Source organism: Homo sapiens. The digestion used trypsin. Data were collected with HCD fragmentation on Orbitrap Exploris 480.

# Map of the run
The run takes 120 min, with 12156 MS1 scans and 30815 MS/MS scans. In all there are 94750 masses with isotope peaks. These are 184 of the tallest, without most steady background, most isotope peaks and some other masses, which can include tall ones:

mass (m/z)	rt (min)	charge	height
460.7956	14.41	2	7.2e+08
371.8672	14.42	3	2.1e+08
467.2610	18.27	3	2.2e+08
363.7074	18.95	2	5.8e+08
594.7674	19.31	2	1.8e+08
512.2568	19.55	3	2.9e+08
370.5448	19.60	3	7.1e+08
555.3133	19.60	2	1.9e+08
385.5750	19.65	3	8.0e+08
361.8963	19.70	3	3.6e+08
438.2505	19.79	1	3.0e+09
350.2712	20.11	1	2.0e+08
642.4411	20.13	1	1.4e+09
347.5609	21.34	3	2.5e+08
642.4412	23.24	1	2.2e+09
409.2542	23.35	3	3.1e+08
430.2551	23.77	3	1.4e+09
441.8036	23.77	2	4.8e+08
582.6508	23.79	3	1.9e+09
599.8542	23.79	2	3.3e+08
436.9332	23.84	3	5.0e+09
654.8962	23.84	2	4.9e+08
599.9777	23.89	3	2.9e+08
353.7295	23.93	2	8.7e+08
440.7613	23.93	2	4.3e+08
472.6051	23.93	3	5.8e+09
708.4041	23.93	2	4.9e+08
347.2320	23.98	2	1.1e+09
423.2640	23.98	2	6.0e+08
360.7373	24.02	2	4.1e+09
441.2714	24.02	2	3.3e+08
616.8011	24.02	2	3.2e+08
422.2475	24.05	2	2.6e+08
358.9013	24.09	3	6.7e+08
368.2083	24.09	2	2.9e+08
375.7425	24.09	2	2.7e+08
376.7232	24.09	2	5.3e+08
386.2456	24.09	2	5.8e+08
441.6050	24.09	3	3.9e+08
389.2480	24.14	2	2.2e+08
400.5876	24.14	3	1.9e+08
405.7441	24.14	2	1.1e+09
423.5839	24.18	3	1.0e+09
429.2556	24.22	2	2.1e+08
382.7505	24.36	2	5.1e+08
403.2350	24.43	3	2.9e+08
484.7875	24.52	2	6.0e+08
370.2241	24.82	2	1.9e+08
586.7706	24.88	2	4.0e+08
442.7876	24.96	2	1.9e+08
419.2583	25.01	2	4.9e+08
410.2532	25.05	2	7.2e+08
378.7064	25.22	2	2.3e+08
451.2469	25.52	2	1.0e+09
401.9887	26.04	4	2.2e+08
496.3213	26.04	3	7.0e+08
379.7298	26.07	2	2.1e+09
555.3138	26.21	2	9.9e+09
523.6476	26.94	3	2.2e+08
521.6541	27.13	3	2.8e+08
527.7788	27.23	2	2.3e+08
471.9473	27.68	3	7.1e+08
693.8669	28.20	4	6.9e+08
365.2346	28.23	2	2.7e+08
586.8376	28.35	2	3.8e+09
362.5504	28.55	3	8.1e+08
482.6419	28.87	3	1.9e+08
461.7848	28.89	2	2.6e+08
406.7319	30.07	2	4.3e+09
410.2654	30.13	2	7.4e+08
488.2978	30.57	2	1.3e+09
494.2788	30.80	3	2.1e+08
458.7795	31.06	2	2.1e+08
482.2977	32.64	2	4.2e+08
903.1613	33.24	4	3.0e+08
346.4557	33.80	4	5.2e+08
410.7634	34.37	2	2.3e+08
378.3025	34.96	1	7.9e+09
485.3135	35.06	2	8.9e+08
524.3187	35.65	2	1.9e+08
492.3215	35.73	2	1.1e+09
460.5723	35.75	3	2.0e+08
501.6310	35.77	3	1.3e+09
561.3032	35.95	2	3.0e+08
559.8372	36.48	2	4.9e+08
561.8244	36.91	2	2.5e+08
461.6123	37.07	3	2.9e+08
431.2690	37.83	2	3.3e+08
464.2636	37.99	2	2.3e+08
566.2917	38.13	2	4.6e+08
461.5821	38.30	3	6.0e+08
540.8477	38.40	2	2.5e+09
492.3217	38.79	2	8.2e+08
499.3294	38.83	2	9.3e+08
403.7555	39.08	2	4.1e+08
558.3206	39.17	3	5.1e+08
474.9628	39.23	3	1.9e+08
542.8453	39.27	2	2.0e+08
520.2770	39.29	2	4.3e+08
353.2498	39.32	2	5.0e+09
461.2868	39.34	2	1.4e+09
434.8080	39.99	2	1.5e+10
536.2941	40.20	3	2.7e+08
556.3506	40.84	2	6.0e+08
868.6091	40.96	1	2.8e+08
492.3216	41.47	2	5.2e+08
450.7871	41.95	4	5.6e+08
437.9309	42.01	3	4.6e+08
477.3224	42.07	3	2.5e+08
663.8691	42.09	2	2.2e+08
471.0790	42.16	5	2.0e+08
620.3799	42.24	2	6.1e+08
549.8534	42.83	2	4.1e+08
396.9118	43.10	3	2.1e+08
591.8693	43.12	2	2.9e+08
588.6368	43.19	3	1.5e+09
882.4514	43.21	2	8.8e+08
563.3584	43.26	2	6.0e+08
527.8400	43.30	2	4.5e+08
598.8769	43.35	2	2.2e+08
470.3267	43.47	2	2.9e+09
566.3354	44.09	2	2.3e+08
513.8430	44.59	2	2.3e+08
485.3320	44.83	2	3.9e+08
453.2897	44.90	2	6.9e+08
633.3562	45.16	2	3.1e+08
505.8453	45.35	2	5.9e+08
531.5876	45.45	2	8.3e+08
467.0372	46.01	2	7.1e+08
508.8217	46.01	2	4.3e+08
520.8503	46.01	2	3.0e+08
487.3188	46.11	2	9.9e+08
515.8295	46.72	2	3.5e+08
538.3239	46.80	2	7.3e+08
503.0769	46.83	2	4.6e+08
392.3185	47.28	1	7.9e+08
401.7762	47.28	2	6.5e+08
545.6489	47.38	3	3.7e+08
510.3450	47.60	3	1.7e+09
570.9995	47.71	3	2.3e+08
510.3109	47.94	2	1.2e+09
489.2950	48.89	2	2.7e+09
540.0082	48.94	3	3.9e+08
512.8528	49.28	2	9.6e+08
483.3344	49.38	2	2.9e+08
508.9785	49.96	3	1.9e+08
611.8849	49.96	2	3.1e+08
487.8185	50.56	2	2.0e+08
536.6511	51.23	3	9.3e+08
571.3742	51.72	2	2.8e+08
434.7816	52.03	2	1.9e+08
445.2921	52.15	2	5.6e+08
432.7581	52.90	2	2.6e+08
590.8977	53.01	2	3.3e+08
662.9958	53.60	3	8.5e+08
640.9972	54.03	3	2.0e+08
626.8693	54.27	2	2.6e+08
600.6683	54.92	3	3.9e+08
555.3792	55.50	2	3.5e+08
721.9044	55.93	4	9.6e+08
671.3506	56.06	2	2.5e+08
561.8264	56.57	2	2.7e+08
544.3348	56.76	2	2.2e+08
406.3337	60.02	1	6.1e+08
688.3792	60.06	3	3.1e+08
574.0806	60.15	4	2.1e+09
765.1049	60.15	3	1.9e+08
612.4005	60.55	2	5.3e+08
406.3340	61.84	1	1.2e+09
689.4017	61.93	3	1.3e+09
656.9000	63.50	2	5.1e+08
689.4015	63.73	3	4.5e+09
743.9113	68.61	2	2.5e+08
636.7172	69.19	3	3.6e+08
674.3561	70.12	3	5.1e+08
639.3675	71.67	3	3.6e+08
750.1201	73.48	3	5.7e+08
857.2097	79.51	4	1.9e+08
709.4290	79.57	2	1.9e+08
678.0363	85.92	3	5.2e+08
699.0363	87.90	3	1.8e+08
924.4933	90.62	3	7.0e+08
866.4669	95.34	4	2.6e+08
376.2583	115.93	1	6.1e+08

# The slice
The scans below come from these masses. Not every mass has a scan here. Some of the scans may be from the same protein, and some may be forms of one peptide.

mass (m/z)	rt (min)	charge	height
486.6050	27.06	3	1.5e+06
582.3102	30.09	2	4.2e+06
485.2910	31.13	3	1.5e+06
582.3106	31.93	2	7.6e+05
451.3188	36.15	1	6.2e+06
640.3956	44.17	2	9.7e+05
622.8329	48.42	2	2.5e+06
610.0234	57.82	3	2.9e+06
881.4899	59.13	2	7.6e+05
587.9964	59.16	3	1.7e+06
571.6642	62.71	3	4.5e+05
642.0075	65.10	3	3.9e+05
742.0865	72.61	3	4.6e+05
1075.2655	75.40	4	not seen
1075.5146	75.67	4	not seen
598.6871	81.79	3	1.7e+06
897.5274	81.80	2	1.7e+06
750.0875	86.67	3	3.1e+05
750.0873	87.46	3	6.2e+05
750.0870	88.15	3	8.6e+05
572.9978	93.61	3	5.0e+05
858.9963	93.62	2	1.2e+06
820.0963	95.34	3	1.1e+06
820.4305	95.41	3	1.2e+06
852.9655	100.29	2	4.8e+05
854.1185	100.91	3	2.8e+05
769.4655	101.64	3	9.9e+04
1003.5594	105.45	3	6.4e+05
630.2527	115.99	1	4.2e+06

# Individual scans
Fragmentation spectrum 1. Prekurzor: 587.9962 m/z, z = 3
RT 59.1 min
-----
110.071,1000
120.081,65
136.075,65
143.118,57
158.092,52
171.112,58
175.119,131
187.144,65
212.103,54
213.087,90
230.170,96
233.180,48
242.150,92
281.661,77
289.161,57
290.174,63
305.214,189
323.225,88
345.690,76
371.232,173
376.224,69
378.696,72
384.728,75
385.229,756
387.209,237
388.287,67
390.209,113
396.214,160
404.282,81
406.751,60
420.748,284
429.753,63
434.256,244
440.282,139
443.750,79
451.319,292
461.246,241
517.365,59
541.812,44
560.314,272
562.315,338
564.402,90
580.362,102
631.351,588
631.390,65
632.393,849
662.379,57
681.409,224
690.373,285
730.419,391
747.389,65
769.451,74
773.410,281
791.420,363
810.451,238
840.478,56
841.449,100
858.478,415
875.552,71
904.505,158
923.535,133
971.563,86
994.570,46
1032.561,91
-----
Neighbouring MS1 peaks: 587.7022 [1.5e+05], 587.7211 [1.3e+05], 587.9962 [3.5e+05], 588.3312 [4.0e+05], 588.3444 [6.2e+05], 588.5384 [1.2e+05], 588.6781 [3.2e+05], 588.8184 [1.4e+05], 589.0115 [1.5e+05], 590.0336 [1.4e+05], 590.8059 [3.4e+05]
What it could be:
1. [+304.2071]-EQQTLQVAVATGGR - 0.99
Ions assigned:
175.119,y1
289.161,y3
390.209,y4
461.246,y5
560.314,y6
631.351,y7
730.419,y8
858.478,y9
971.563,y10
434.256,b1
562.315,b2
690.373,b3
791.420,b4
904.505,b5
1032.561,b6
158.092,y1-17
841.449,y9-17
773.410,b4-18
662.379,a3
242.150,internal AVA
305.214,cleaved tag

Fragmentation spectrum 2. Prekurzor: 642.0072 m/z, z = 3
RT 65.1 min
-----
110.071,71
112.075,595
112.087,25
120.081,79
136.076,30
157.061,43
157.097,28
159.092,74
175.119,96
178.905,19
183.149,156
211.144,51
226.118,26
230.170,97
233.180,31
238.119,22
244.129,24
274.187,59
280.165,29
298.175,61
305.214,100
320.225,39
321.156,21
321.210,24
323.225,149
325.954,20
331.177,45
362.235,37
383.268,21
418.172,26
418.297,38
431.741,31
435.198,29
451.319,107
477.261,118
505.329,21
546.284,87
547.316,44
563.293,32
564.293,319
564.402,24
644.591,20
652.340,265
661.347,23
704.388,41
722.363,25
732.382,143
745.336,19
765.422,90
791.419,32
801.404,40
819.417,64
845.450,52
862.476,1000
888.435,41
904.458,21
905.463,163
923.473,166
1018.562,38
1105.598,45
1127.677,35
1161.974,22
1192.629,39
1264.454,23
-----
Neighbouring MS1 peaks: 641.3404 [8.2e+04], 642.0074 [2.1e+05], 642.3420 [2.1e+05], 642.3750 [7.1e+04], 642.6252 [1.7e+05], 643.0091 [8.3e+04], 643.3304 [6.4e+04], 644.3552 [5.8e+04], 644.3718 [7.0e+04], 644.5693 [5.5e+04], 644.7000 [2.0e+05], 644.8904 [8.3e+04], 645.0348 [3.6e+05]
What it could be: unassigned

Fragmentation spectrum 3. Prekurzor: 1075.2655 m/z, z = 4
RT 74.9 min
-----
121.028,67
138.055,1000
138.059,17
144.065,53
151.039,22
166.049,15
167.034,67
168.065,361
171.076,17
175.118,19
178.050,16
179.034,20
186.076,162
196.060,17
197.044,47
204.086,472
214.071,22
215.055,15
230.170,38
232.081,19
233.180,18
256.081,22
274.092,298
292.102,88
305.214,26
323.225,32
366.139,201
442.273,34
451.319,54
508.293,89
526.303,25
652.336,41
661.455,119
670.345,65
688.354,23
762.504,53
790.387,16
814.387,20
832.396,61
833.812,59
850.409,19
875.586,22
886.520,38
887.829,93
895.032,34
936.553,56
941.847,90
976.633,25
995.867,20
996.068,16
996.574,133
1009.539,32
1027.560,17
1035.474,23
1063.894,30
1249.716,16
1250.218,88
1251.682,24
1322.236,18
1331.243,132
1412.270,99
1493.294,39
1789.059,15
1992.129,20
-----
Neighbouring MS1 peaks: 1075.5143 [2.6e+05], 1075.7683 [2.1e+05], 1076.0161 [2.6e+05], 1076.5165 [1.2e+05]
What it could be:
1. [+304.2071]-HANWTLTPLK[+304.2071] carrying about 2508 Da of N-glycan of unsettled composition, taking the precursor as the M+1 isotope peak - 0.90
Ions assigned:
451.319,y1
661.455,y3
762.504,y4
875.586,y5
976.633,y6
442.273,b1
1027.560,b6
138.055,ox HexNAc fragment
144.065,ox HexNAc fragment
168.065,ox HexNAc-2H2O
186.076,ox HexNAc-H2O
204.086,ox HexNAc
366.139,ox HexHexNAc
895.032,Y0^2+
996.574,Y1^2+
1789.059,Y0
1992.129,Y1
305.214,cleaved tag

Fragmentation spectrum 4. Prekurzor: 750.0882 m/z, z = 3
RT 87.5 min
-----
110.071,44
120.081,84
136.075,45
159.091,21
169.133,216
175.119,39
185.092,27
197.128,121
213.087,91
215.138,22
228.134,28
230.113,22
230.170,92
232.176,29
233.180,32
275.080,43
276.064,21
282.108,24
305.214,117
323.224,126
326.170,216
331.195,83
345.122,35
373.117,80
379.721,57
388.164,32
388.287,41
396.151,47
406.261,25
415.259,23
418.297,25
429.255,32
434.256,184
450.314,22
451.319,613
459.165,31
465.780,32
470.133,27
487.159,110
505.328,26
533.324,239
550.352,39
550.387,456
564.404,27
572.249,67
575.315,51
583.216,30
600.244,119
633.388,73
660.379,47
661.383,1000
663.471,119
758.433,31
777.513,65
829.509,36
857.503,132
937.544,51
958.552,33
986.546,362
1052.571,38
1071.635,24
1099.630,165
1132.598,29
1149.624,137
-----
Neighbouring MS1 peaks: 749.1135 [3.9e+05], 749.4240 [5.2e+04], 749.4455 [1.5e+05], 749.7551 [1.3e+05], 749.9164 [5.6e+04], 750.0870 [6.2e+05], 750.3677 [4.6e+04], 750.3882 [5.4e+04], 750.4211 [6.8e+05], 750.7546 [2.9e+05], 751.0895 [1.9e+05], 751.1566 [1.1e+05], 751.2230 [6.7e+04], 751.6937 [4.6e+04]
What it could be:
1. [+304.2071]-EVQPVELPN[+0.9840]C[+57.0215]NLVK[+304.2071] - 0.99
Ions assigned:
451.319,y1
550.387,y2
663.471,y3
777.513,y4
937.544,y5
1052.571,y6
1149.624,y7
575.315,y7^2+
434.256,b1
533.324,b2
661.383,b3
758.433,b4
857.503,b5
986.546,b6
1099.630,b7
1132.598,y7-17
406.261,a1
505.328,a2
633.388,a3
829.509,a5
958.552,a6
1071.635,a7
169.133,internal PV-28
185.092,internal PN[+0.9840]-28
197.128,internal PV
213.087,internal PN[+0.9840]
228.134,internal VQ
275.080,internal C[+57.0215]N
276.064,internal N[+0.9840]C[+57.0215]
326.170,internal PVE
373.117,internal PN[+0.9840]C[+57.0215]
388.164,internal C[+57.0215]NL
487.159,internal PN[+0.9840]C[+57.0215]N
600.244,internal PN[+0.9840]C[+57.0215]NL
305.214,cleaved tag

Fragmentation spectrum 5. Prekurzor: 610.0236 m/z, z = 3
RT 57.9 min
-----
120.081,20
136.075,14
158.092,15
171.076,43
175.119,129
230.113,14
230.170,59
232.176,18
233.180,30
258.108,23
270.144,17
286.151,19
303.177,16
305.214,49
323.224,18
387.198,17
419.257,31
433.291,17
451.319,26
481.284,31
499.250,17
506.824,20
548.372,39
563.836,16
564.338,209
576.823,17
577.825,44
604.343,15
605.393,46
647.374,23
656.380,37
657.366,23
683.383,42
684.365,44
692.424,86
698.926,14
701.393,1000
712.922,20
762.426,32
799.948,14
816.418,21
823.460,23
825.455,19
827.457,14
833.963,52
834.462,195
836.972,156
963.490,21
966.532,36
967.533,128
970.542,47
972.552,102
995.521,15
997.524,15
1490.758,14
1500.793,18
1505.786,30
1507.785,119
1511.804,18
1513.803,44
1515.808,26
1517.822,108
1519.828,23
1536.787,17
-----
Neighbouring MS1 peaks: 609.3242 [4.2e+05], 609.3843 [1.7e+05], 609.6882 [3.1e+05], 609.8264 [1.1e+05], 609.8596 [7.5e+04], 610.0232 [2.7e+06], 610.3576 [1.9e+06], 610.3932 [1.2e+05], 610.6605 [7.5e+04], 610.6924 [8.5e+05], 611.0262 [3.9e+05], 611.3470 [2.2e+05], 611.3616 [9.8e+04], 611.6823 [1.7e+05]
What it could be: unassigned

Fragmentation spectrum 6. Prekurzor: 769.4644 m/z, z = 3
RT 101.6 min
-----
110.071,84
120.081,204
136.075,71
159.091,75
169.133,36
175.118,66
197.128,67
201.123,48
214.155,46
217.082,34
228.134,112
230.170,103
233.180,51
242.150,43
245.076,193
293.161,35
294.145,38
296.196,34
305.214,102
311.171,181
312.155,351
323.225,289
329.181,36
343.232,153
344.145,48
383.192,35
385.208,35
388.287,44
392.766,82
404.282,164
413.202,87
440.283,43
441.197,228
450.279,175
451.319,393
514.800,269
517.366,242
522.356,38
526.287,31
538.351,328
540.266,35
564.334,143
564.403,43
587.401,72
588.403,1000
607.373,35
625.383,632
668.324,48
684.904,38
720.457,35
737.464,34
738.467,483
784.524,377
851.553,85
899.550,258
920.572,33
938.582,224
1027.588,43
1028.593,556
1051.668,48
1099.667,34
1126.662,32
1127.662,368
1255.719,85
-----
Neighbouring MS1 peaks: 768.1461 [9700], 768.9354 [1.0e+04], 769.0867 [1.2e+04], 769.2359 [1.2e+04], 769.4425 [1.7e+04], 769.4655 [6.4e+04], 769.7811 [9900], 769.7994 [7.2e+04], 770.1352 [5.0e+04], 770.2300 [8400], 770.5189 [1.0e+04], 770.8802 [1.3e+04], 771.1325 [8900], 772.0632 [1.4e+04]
What it could be:
1. [+304.2071]-VIAPVDEVQISILSSK[+304.2071] - 0.99
Ions assigned:
451.319,y1
538.351,y2
625.383,y3
738.467,y4
851.553,y5
938.582,y6
1051.668,y7
404.282,b1
517.366,b2
588.403,b3
784.524,b5
899.550,b6
1028.593,b7
1127.662,b8
1255.719,b9
607.373,y3-18
720.457,y4-18
920.572,y6-18
1099.667,a8
169.133,internal PV-28
197.128,internal PV
201.123,internal IS
214.155,internal QI-28
217.082,internal DE-28
228.134,internal VQ
242.150,internal QI
245.076,internal DE
311.171,internal QIS-18
312.155,internal PVD
329.181,internal QIS
344.145,internal VDE
383.192,internal APVD
441.197,internal PVDE
540.266,internal PVDEV
668.324,internal PVDEVQ
305.214,cleaved tag

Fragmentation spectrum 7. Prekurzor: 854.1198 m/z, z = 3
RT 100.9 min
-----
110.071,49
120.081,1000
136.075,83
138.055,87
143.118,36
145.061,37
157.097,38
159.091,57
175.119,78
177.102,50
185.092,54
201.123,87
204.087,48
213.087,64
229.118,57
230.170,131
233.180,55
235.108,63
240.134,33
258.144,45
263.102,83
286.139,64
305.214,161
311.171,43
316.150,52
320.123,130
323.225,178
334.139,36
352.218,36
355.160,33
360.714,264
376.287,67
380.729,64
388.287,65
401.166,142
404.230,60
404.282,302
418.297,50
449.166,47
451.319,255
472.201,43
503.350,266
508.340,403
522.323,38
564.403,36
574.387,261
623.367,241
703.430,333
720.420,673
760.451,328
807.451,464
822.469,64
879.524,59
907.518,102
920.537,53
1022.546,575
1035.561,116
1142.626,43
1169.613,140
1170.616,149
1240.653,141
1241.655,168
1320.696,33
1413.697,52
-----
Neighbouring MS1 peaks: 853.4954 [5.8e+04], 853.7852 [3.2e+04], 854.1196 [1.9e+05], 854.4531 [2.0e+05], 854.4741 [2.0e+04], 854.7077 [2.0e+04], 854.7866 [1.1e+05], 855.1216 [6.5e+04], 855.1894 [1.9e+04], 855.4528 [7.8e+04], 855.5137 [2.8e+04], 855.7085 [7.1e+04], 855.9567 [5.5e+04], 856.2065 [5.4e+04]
What it could be:
1. [+304.2071]-VVAEGFDFAN[+0.9840]GIN[+0.9840]ISPDGK[+304.2071] - 0.90
Ions assigned:
451.319,y1
508.340,y2
623.367,y3
720.420,y4
360.714,y4^2+
807.451,y5
404.230,y5^2+
920.537,y6
1035.561,y7
1320.696,y10
404.282,b1
503.350,b2
574.387,b3
703.430,b4
760.451,b5
907.518,b6
1022.546,b7
1169.613,b8
1240.653,b9
376.287,a1
879.524,a6
157.097,internal SP-28
185.092,internal SP
201.123,internal IS
213.087,internal PD
229.118,internal IN[+0.9840]
235.108,internal FD-28
263.102,internal FD
286.139,internal N[+0.9840]GI
316.150,internal N[+0.9840]IS
320.123,internal GFD
334.139,internal EGF
401.166,internal N[+0.9840]GIN[+0.9840]
449.166,internal EGFD
120.081,immonium F
305.214,cleaved tag
1170.616,b8 13C
1241.655,b9 13C

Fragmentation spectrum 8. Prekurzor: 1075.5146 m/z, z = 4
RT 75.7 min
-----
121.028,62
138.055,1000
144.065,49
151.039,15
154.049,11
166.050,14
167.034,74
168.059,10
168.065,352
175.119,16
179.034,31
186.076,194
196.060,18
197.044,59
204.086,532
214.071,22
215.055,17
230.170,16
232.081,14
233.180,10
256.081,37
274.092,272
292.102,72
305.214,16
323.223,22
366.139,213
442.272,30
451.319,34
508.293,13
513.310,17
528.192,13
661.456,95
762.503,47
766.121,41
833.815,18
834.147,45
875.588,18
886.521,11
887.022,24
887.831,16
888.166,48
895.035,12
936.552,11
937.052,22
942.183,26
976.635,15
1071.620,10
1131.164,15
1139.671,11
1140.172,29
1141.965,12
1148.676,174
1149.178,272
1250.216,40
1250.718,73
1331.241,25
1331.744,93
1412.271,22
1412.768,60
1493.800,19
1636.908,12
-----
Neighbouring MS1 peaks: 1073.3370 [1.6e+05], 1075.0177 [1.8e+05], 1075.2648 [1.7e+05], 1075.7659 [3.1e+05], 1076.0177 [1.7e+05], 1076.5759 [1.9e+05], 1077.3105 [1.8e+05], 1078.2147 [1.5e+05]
What it could be: unknown

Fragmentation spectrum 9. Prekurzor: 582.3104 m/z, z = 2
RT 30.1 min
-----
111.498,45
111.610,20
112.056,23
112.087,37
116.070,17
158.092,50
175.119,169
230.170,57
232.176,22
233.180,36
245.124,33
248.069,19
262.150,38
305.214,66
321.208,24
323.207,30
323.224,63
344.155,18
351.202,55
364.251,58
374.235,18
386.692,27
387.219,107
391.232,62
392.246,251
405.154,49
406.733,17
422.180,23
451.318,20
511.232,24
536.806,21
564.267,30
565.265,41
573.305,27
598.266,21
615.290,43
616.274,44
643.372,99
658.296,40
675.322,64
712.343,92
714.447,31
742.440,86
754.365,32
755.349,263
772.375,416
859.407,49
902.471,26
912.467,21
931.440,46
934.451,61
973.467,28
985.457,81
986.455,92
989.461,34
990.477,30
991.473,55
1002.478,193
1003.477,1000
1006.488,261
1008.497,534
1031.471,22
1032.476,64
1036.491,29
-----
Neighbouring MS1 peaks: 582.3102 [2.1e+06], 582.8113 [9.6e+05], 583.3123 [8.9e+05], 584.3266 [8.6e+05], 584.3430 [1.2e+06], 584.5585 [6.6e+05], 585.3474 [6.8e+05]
What it could be:
1. [+304.2071]-SPPGVC[+57.0215]SR - 0.99
Ions assigned:
175.119,y1
262.150,y2
422.180,y3
675.322,y6
772.375,y7
386.692,y7^2+
392.246,b1
643.372,b4
742.440,b5
902.471,b6
158.092,y1-17
245.124,y2-17
405.154,y3-17
658.296,y6-17
754.365,y7-18
755.349,y7-17
364.251,a1
714.447,a5
573.305,precursor-18^2+
351.202,internal PPGV
511.232,internal PPGVC[+57.0215]
598.266,internal PPGVC[+57.0215]S
112.087,immonium R-17
305.214,cleaved tag

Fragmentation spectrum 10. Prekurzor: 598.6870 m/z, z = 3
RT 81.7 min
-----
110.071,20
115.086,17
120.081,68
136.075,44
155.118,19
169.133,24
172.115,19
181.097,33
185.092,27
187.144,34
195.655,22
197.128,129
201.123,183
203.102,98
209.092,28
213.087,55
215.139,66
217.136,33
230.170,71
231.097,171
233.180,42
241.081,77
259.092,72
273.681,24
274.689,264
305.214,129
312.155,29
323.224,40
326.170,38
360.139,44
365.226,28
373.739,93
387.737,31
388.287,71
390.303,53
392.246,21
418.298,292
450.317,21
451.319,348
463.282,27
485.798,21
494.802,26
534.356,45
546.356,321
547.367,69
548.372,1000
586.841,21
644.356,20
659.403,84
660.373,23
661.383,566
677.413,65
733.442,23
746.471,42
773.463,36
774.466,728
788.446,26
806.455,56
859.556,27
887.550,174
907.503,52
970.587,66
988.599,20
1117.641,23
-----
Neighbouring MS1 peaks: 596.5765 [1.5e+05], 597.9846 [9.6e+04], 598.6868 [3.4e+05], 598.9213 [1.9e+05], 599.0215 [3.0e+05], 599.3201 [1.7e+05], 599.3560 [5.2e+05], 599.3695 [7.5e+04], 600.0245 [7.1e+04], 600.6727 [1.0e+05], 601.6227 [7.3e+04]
What it could be:
1. [+304.2071]-IQN[+0.9840]ILTEEPK[+304.2071] - 0.99
Ions assigned:
451.319,y1
548.372,y2
274.689,y2^2+
677.413,y3
806.455,y4
907.503,y5
418.298,b1
546.356,b2
661.383,b3
774.466,b4
887.550,b5
988.599,b6
1117.641,b7
659.403,y3-18
788.446,y4-18
644.356,b3-17
970.587,b6-18
390.303,a1
746.471,a4
859.556,a5
187.144,internal LT-28
197.128,internal LT-18
203.102,internal TE-28
213.087,internal TE-18
215.139,internal LT
231.097,internal TE
241.081,internal EE-18
259.092,internal EE
360.139,internal TEE
305.214,cleaved tag

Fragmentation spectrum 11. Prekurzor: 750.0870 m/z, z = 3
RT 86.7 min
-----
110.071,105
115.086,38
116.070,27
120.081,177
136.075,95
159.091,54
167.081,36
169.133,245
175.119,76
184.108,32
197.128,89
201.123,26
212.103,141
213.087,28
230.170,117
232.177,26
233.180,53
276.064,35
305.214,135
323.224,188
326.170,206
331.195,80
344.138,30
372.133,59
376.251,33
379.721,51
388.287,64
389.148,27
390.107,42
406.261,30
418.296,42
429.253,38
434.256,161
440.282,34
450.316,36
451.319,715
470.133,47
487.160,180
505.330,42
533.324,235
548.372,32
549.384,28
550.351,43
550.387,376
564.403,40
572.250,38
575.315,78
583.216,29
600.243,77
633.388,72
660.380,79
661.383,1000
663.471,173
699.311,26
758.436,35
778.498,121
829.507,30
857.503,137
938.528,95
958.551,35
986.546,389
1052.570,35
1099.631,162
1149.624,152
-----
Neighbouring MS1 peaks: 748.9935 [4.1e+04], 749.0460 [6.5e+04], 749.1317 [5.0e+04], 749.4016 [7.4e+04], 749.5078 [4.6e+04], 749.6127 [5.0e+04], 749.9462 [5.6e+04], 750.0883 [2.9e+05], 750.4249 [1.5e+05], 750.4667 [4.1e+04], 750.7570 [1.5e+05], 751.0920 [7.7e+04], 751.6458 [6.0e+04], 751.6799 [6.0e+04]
The same precursor as scan 4. A modification may sit on another residue here, which would move the fragments between the two sites. The peaks in common include that scan's b6, b7, y1, y2, y3, y6, y7 and y7^2+.
What it could be:
1. [+304.2071]-EVQPVELPNC[+57.0215]N[+0.9840]LVK[+304.2071] - 0.99
Ions assigned:
451.319,y1
550.387,y2
663.471,y3
778.498,y4
938.528,y5
1052.570,y6
1149.624,y7
575.315,y7^2+
434.256,b1
533.324,b2
661.383,b3
758.436,b4
857.503,b5
986.546,b6
1099.631,b7
406.261,a1
505.330,a2
633.388,a3
829.507,a5
958.551,a6
169.133,internal PV-28
184.108,internal PN-28
197.128,internal PV
212.103,internal PN
276.064,internal C[+57.0215]N[+0.9840]
326.170,internal PVE
372.133,internal PNC[+57.0215]
389.148,internal C[+57.0215]N[+0.9840]L
390.107,internal NC[+57.0215]N[+0.9840]
487.160,internal PNC[+57.0215]N[+0.9840]
600.243,internal PNC[+57.0215]N[+0.9840]L
699.311,internal PNC[+57.0215]N[+0.9840]LV
305.214,cleaved tag

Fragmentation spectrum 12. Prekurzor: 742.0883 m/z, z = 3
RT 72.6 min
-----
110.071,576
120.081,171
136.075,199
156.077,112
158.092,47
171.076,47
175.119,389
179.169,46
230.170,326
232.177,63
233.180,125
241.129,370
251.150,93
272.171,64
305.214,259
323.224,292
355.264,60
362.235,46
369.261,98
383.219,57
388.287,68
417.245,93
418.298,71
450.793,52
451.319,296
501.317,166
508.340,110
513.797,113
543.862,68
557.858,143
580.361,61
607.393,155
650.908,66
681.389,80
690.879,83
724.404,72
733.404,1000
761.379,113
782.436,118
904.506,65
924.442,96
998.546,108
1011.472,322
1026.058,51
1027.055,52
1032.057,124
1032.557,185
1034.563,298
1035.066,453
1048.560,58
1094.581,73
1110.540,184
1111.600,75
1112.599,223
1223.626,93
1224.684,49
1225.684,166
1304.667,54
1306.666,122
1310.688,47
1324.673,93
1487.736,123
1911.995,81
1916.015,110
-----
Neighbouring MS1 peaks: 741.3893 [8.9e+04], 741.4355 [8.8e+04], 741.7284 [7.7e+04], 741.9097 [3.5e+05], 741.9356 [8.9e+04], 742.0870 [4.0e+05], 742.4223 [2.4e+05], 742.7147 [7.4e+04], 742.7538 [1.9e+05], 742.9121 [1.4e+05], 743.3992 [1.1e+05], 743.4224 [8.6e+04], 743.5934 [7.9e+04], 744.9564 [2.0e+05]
What it could be:
1. [+304.2071]-K[+304.2071]YTLVSYGTGELER - 0.99
Ions assigned:
175.119,y1
417.245,y3
761.379,y7
924.442,y8
1011.472,y9
1110.540,y10
1223.626,y11
1324.673,y12
1487.736,y13
369.261,b1^2+
450.793,b2^2+
501.317,b3^2+
557.858,b4^2+
607.393,b5^2+
650.908,b6^2+
904.506,b11^2+
158.092,y1-17
1306.666,y12-18
136.075,immonium Y
305.214,cleaved tag

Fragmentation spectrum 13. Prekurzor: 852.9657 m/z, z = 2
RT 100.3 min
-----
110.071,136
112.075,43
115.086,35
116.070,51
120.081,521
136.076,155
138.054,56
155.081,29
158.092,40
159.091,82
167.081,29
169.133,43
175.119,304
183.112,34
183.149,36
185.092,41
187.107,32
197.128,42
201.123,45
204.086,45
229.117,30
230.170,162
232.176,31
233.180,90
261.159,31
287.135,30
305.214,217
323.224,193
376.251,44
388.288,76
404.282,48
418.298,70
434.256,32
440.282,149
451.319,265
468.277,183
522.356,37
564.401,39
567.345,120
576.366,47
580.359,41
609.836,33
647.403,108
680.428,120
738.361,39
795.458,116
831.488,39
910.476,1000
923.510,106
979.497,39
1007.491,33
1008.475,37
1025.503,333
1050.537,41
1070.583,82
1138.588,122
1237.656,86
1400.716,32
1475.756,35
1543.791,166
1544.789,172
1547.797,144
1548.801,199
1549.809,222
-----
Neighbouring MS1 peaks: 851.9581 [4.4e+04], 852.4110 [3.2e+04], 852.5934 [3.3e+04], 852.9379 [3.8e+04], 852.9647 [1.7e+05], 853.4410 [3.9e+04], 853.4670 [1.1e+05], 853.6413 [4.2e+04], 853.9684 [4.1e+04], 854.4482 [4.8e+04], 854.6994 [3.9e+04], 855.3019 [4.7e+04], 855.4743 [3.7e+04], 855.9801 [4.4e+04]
What it could be:
1. [+304.2071]-YVLN[+0.9840]GAFLAFER - 0.99
Ions assigned:
175.119,y1
910.476,y8
1025.503,y9
1138.588,y10
1237.656,y11
468.277,b1
567.345,b2
680.428,b3
795.458,b4
923.510,b6
1070.583,b7
158.092,y1-17
287.135,y2-17
1007.491,y9-18
1008.475,y9-17
440.282,a1
201.123,internal LN[+0.9840]-28
229.117,internal LN[+0.9840]
261.159,internal FL
120.081,immonium F
136.076,immonium Y
305.214,cleaved tag

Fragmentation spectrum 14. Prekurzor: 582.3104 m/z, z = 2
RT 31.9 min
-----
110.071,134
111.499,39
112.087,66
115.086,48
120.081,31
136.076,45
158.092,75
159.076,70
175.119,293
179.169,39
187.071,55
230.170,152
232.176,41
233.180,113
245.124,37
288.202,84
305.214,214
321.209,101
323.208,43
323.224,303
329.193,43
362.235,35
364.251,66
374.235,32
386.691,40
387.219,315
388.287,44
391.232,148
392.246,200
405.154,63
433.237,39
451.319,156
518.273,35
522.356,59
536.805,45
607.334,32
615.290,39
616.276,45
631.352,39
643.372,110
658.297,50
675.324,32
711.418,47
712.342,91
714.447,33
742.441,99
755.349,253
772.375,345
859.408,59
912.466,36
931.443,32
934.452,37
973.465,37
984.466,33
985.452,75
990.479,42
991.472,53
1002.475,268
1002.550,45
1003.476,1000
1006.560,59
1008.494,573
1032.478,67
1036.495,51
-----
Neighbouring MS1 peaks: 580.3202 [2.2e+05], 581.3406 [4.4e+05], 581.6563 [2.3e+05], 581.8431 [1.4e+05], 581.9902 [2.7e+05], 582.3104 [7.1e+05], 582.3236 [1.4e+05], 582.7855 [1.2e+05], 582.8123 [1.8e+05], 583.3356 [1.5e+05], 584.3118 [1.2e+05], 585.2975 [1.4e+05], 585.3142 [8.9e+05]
The same precursor as scan 9, but 2 min later. Recurring here: scan 9's b1, b4, b5, y1, y6, y7 and y7^2+.
What it could be:
1. [+304.2071]-SPPGVC[+57.0215]SR - 0.98
Ions assigned:
175.119,y1
675.324,y6
772.375,y7
386.691,y7^2+
392.246,b1
643.372,b4
742.441,b5
158.092,y1-17
245.124,y2-17
405.154,y3-17
658.297,y6-17
755.349,y7-17
364.251,a1
714.447,a5
112.087,immonium R-17
305.214,cleaved tag

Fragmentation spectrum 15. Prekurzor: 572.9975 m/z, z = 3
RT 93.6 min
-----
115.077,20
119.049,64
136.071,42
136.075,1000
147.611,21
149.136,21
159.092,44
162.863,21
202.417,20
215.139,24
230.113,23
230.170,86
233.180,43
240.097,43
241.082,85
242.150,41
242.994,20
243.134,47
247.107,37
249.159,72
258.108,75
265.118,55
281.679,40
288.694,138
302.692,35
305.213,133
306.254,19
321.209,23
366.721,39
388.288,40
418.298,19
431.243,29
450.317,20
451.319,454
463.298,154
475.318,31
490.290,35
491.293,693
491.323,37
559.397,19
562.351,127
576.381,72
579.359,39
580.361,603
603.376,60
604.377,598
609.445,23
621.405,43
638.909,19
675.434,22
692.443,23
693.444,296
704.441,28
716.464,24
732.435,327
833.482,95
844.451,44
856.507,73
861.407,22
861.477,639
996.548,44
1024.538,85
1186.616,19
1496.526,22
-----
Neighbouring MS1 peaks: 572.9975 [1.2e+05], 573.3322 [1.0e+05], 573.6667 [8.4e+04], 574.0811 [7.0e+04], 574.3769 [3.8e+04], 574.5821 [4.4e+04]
What it could be:
1. [+304.2071]-WIQEYLEK[+304.2071] - 0.99
Ions assigned:
451.319,y1
580.361,y2
693.444,y3
856.507,y4
491.293,b1
604.377,b2
732.435,b3
861.477,b4
1024.538,b5
562.351,y2-18
281.679,y2-18^2+
675.434,y3-18
844.451,b4-17
463.298,a1
576.381,a2
704.441,a3
833.482,a4
996.548,a5
215.139,internal LE-28
230.113,internal QE-28
240.097,internal QE-18
242.150,internal IQ
243.134,internal LE
258.108,internal QE
136.075,immonium Y
159.092,immonium W
305.213,cleaved tag

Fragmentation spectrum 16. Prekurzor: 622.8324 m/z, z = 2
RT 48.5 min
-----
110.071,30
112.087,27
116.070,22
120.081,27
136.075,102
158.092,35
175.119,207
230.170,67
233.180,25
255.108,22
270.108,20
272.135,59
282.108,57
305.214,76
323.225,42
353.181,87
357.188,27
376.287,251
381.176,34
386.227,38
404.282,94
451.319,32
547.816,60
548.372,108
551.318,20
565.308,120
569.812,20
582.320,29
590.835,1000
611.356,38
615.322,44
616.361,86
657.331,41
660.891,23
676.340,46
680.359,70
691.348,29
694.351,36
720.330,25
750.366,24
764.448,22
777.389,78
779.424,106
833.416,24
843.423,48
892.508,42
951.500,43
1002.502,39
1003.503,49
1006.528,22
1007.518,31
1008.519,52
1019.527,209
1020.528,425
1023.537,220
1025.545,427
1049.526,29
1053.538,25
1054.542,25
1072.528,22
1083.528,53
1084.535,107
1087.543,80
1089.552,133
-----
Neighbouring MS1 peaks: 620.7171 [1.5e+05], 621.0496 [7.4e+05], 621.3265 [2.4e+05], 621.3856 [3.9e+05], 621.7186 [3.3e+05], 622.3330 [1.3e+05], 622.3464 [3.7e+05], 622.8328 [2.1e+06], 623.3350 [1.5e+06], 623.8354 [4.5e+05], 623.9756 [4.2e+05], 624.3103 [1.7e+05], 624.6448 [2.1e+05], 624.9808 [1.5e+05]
What it could be:
1. [+304.2071]-VM[+15.9949]EYINR - 0.99
Ions assigned:
175.119,y1
565.308,y4
694.351,y5
404.282,b1
551.318,b2
680.359,b3
843.423,b4
158.092,y1-17
272.135,y2-17
676.340,y5-18
777.389,y6-64
616.361,b3-64
779.424,b4-64
892.508,b5-64
376.287,a1
590.835,precursor-64^2+
112.087,immonium R-17
136.075,immonium Y
305.214,cleaved tag

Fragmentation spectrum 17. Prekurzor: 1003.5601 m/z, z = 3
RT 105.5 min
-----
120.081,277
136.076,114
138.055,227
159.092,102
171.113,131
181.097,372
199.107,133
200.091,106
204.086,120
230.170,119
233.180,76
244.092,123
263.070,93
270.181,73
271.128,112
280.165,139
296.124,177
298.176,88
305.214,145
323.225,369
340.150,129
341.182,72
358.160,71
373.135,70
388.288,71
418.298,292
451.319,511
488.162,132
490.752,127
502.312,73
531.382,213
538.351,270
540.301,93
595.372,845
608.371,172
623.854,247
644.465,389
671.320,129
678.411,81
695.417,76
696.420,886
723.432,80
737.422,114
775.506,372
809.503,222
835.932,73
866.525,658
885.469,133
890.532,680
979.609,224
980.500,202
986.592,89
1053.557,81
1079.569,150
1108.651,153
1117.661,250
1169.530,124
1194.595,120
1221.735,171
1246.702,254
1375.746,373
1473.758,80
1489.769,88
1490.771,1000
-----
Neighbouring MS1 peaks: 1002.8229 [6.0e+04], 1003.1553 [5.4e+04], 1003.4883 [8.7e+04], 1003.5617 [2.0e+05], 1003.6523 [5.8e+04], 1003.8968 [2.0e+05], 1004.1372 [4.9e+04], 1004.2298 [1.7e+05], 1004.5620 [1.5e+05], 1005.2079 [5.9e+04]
What it could be:
1. [+304.2071]-ILLMDLNEEDPTVLELGITGSK[+304.2071] - 0.99
Ions assigned:
451.319,y1
538.351,y2
595.372,y3
696.420,y4
809.503,y5
866.525,y6
979.609,y7
1108.651,y8
1221.735,y9
418.298,b1
531.382,b2
644.465,b3
775.506,b4
890.532,b5
1117.661,b7
1246.702,b8
1375.746,b9
1490.771,b10
678.411,y4-18
171.113,internal LG
181.097,internal PT-18
199.107,internal PT
244.092,internal NE
280.165,internal PTV-18
298.176,internal PTV
373.135,internal NEE
488.162,internal NEED
540.301,internal PTVLE
305.214,cleaved tag

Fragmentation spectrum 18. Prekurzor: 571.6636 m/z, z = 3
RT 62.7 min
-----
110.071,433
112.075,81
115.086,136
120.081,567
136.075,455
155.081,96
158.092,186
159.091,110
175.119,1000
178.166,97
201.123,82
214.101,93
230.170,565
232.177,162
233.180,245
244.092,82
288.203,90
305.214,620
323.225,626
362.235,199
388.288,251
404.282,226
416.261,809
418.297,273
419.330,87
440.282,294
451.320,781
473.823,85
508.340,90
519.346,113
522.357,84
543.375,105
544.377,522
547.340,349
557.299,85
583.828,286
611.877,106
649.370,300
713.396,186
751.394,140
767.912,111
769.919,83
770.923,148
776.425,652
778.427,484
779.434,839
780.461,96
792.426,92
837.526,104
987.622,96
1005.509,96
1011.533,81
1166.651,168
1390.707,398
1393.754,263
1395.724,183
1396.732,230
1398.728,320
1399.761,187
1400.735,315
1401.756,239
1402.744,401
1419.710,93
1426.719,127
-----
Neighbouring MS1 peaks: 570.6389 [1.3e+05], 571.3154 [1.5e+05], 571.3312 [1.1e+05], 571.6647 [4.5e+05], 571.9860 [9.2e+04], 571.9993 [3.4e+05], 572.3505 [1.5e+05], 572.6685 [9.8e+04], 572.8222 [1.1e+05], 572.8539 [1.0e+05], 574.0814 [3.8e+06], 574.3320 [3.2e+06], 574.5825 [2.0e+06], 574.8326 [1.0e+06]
What it could be: none found

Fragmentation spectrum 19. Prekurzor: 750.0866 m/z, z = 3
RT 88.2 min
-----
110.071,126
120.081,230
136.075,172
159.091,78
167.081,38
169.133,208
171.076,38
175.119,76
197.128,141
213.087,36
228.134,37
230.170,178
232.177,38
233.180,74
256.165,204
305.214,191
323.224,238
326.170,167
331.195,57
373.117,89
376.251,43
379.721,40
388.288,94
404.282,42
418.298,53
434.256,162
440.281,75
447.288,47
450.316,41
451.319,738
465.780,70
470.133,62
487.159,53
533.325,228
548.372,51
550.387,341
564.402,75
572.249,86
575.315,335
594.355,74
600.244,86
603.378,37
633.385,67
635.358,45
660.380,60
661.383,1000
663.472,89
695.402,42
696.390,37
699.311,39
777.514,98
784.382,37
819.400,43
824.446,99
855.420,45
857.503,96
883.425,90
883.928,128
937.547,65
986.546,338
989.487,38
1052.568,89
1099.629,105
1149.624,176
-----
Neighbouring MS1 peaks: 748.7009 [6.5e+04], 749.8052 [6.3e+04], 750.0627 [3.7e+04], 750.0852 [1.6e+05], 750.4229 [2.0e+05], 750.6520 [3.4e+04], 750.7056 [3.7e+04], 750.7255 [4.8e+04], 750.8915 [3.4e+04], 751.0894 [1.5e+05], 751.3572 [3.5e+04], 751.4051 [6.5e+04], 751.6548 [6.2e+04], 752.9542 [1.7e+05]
Same precursor as scan 11, but 2 min later. A modification may sit on another residue here, which would move the fragments between the two sites. Recurring here: scan 11's b6, b7, y1, y2, y3, y6, y7 and y7^2+.
What it could be:
1. [+304.2071]-EVQPVELPN[+0.9840]C[+57.0215]NLVK[+304.2071] - 0.99
Ions assigned:
451.319,y1
550.387,y2
663.472,y3
777.514,y4
937.547,y5
1052.568,y6
1149.624,y7
575.315,y7^2+
434.256,b1
533.325,b2
661.383,b3
857.503,b5
986.546,b6
1099.629,b7
633.385,a3
169.133,internal PV-28
197.128,internal PV
213.087,internal PN[+0.9840]
228.134,internal VQ
326.170,internal PVE
373.117,internal PN[+0.9840]C[+57.0215]
487.159,internal PN[+0.9840]C[+57.0215]N
600.244,internal PN[+0.9840]C[+57.0215]NL
699.311,internal PN[+0.9840]C[+57.0215]NLV
305.214,cleaved tag

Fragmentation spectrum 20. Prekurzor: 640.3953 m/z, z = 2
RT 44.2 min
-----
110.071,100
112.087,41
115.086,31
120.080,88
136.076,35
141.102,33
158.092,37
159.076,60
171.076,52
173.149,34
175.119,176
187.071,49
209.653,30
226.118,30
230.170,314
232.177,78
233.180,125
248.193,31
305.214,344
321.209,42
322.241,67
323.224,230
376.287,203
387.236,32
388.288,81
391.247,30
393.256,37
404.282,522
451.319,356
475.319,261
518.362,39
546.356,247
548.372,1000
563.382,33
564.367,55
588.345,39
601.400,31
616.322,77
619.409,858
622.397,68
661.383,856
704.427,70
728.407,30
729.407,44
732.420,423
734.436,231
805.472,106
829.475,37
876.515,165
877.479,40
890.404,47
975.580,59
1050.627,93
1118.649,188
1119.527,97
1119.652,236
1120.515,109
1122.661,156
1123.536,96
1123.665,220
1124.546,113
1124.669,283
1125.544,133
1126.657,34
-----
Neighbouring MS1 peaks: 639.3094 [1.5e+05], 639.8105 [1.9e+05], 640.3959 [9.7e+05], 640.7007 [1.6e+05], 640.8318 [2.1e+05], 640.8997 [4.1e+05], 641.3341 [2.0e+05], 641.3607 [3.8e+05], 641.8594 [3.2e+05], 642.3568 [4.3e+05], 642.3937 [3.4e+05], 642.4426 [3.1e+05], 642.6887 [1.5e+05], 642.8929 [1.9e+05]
What it could be:
1. [+304.2071]-VAAN[+0.9840]APK[+304.2071] - 0.99
Ions assigned:
451.319,y1
548.372,y2
619.409,y3
734.436,y4
805.472,y5
876.515,y6
404.282,b1
475.319,b2
546.356,b3
661.383,b4
732.420,b5
829.475,b6
601.400,y3-18
376.287,a1
518.362,a3
704.427,a5
159.076,internal AN[+0.9840]-28
187.071,internal AN[+0.9840]
305.214,cleaved tag

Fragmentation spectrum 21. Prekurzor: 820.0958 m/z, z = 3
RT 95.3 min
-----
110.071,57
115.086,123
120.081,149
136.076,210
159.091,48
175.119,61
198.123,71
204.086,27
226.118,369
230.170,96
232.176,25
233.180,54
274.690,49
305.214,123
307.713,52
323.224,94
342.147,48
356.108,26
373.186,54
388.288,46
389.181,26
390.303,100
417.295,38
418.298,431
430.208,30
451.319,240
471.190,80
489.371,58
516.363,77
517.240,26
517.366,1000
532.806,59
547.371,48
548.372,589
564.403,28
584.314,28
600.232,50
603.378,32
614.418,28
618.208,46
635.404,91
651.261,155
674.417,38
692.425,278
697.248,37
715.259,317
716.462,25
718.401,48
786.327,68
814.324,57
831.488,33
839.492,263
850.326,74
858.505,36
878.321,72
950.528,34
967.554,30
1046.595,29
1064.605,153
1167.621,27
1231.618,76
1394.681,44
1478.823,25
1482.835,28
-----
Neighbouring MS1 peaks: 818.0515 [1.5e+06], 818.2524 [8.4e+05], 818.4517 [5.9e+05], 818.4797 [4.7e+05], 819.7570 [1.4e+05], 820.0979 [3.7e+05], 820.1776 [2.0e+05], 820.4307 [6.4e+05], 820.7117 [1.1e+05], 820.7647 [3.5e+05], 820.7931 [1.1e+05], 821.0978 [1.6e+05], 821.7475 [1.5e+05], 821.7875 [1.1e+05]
What it could be:
1. [+304.2071]-LVPPM[+15.9949]EEDYPQFGSPK[+304.2071] - 0.99
Ions assigned:
451.319,y1
548.372,y2
274.690,y2^2+
635.404,y3
692.425,y4
839.492,y5
967.554,y6
1064.605,y7
532.806,y7^2+
418.298,b1
517.366,b2
614.418,b3
858.505,b5
1231.618,b8
1394.681,b9
674.417,y4-18
950.528,y6-17
1046.595,y7-18
1167.621,b8-64
390.303,a1
489.371,a2
198.123,internal PQ-28
226.118,internal PQ
342.147,internal PPM[+15.9949]
373.186,internal PQF
389.181,internal YPQ
430.208,internal PQFG
471.190,internal PPM[+15.9949]E
517.240,internal PQFGS
600.232,internal PPM[+15.9949]EE
618.208,internal PM[+15.9949]EED
715.259,internal PPM[+15.9949]EED
120.081,immonium F
136.076,immonium Y
305.214,cleaved tag

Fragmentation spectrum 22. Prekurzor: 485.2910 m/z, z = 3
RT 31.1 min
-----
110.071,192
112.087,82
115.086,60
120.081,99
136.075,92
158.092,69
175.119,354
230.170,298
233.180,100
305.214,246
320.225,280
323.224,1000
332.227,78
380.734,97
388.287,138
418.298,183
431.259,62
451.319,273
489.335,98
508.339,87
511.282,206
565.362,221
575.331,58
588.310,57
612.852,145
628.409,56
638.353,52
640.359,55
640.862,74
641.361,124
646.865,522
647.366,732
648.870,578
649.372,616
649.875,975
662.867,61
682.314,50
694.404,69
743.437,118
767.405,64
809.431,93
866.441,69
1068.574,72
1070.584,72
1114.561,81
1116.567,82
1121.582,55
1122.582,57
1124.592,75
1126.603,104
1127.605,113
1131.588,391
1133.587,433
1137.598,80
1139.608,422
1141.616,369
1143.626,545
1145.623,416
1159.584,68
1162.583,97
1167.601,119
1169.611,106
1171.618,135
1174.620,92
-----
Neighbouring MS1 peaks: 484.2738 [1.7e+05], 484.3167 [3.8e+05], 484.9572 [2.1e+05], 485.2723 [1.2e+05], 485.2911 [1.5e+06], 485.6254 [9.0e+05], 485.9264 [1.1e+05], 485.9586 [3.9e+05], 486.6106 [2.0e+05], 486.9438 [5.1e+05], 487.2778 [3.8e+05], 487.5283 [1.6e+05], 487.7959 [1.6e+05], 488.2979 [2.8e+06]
What it could be:
1. [+304.2071]-IARDEGGK[+304.2071] - 0.99
Ions assigned:
451.319,y1
508.339,y2
565.362,y3
694.404,y4
809.431,y5
418.298,b1
489.335,b2
323.224,b3^2+
380.734,b4^2+
628.409,b3-17
743.437,b4-17
112.087,immonium R-17
305.214,cleaved tag

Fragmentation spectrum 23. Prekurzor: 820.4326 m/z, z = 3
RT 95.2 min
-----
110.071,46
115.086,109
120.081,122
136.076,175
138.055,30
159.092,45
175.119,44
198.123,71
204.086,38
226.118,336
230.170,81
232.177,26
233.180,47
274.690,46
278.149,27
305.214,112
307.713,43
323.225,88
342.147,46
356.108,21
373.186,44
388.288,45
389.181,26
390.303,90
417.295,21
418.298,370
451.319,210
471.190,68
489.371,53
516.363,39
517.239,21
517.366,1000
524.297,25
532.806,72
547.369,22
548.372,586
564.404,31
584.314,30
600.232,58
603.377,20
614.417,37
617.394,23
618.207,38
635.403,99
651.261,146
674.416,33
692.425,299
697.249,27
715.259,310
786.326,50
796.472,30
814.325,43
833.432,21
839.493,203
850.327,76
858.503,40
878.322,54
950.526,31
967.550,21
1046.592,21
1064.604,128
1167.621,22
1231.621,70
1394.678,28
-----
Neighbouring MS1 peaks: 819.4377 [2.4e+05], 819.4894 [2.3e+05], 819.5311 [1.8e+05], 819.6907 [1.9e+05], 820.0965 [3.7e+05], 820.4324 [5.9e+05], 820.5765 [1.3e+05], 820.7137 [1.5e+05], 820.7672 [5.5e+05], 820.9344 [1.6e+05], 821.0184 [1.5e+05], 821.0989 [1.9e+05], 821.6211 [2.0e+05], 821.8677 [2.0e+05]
What it could be:
1. [+304.2071]-LVPPM[+15.9949]EEDYPQFGSPK[+304.2071] as its M+1 isotope - 0.80
2. [+304.2071]-LVPP[+15.9949]MEEDYPQFGSPK[+304.2071] as its M+1 isotope - 0.15
Ions assigned for the first candidate:
451.319,y1
548.372,y2
274.690,y2^2+
635.403,y3
692.425,y4
839.493,y5
967.550,y6
1064.604,y7
532.806,y7^2+
418.298,b1
517.366,b2
614.417,b3
858.503,b5
1231.621,b8
1394.678,b9
617.394,y3-18
674.416,y4-18
950.526,y6-17
1046.592,y7-18
524.297,y7-17^2+
1167.621,b8-64
390.303,a1
489.371,a2
198.123,internal PQ-28
226.118,internal PQ
342.147,internal PPM[+15.9949]
373.186,internal PQF
389.181,internal YPQ
471.190,internal PPM[+15.9949]E
517.239,internal PQFGS
600.232,internal PPM[+15.9949]EE
618.207,internal PM[+15.9949]EED
715.259,internal PPM[+15.9949]EED
120.081,immonium F
136.076,immonium Y
305.214,cleaved tag

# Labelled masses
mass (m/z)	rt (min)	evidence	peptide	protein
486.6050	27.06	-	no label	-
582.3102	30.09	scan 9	[+304.2071]-SPPGVC[+57.0215]SR	SERPINF2
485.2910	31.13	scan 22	[+304.2071]-IARDEGGK[+304.2071]	SLC25A5
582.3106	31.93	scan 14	[+304.2071]-SPPGVC[+57.0215]SR	SERPINF2
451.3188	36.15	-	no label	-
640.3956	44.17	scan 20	[+304.2071]-VAAN[+0.9840]APK[+304.2071]	CLTC
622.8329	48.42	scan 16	[+304.2071]-VM[+15.9949]EYINR	CLTC
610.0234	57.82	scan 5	no label	-
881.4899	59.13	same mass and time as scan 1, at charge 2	[+304.2071]-EQQTLQVAVATGGR	HK3
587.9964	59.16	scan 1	[+304.2071]-EQQTLQVAVATGGR	HK3
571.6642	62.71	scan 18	no label	-
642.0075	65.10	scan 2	no label	-
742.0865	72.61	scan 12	[+304.2071]-K[+304.2071]YTLVSYGTGELER	SYNPO2 (or a close relative)
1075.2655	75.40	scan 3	[+304.2071]-HANWTLTPLK[+304.2071] carrying about 2508 Da of N-glycan of unsettled composition, taking the precursor as the M+1 isotope peak	PON1
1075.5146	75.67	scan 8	no label	-
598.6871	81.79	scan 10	[+304.2071]-IQN[+0.9840]ILTEEPK[+304.2071]	PON1
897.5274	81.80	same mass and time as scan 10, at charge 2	[+304.2071]-IQN[+0.9840]ILTEEPK[+304.2071]	PON1
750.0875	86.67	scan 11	[+304.2071]-EVQPVELPNC[+57.0215]N[+0.9840]LVK[+304.2071]	PON1
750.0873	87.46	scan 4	[+304.2071]-EVQPVELPN[+0.9840]C[+57.0215]NLVK[+304.2071]	PON1
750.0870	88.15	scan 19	[+304.2071]-EVQPVELPN[+0.9840]C[+57.0215]NLVK[+304.2071]	PON1
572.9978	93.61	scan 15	[+304.2071]-WIQEYLEK[+304.2071]	CXCL12
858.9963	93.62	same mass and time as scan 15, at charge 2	[+304.2071]-WIQEYLEK[+304.2071]	CXCL12
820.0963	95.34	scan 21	[+304.2071]-LVPPM[+15.9949]EEDYPQFGSPK[+304.2071]	SERPINF2
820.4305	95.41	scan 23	[+304.2071]-LVPPM[+15.9949]EEDYPQFGSPK[+304.2071] as its M+1 isotope (site uncertain)	SERPINF2
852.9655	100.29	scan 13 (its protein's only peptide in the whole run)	[+304.2071]-YVLN[+0.9840]GAFLAFER	A4GALT (rests on one peptide)
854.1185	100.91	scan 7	[+304.2071]-VVAEGFDFAN[+0.9840]GIN[+0.9840]ISPDGK[+304.2071]	PON1
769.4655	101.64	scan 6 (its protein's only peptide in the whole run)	[+304.2071]-VIAPVDEVQISILSSK[+304.2071]	PECAM1 (rests on one peptide)
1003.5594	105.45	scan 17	[+304.2071]-ILLMDLNEEDPTVLELGITGSK[+304.2071]	PON1
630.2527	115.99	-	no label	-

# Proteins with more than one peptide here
- Scans 3, 4, 7, 10, 11, 17 and 19: 5 peptides of Serum paraoxonase/arylesterase 1 (PON1, P27169). These scans cover residues 33-46, 85-106, 215-233, 251-260 and 307-316 of its 355 residues.
- Scans 9, 14, 21 and 23: 2 peptides of Alpha-2-antiplasmin (SERPINF2, P08697). These scans cover residues 65-72 and 476-491 of its 491 residues.
- Scans 16 and 20: 2 peptides of Clathrin heavy chain 1 (CLTC, Q00610). These scans cover residues 383-389 and 1040-1046 of its 1675 residues.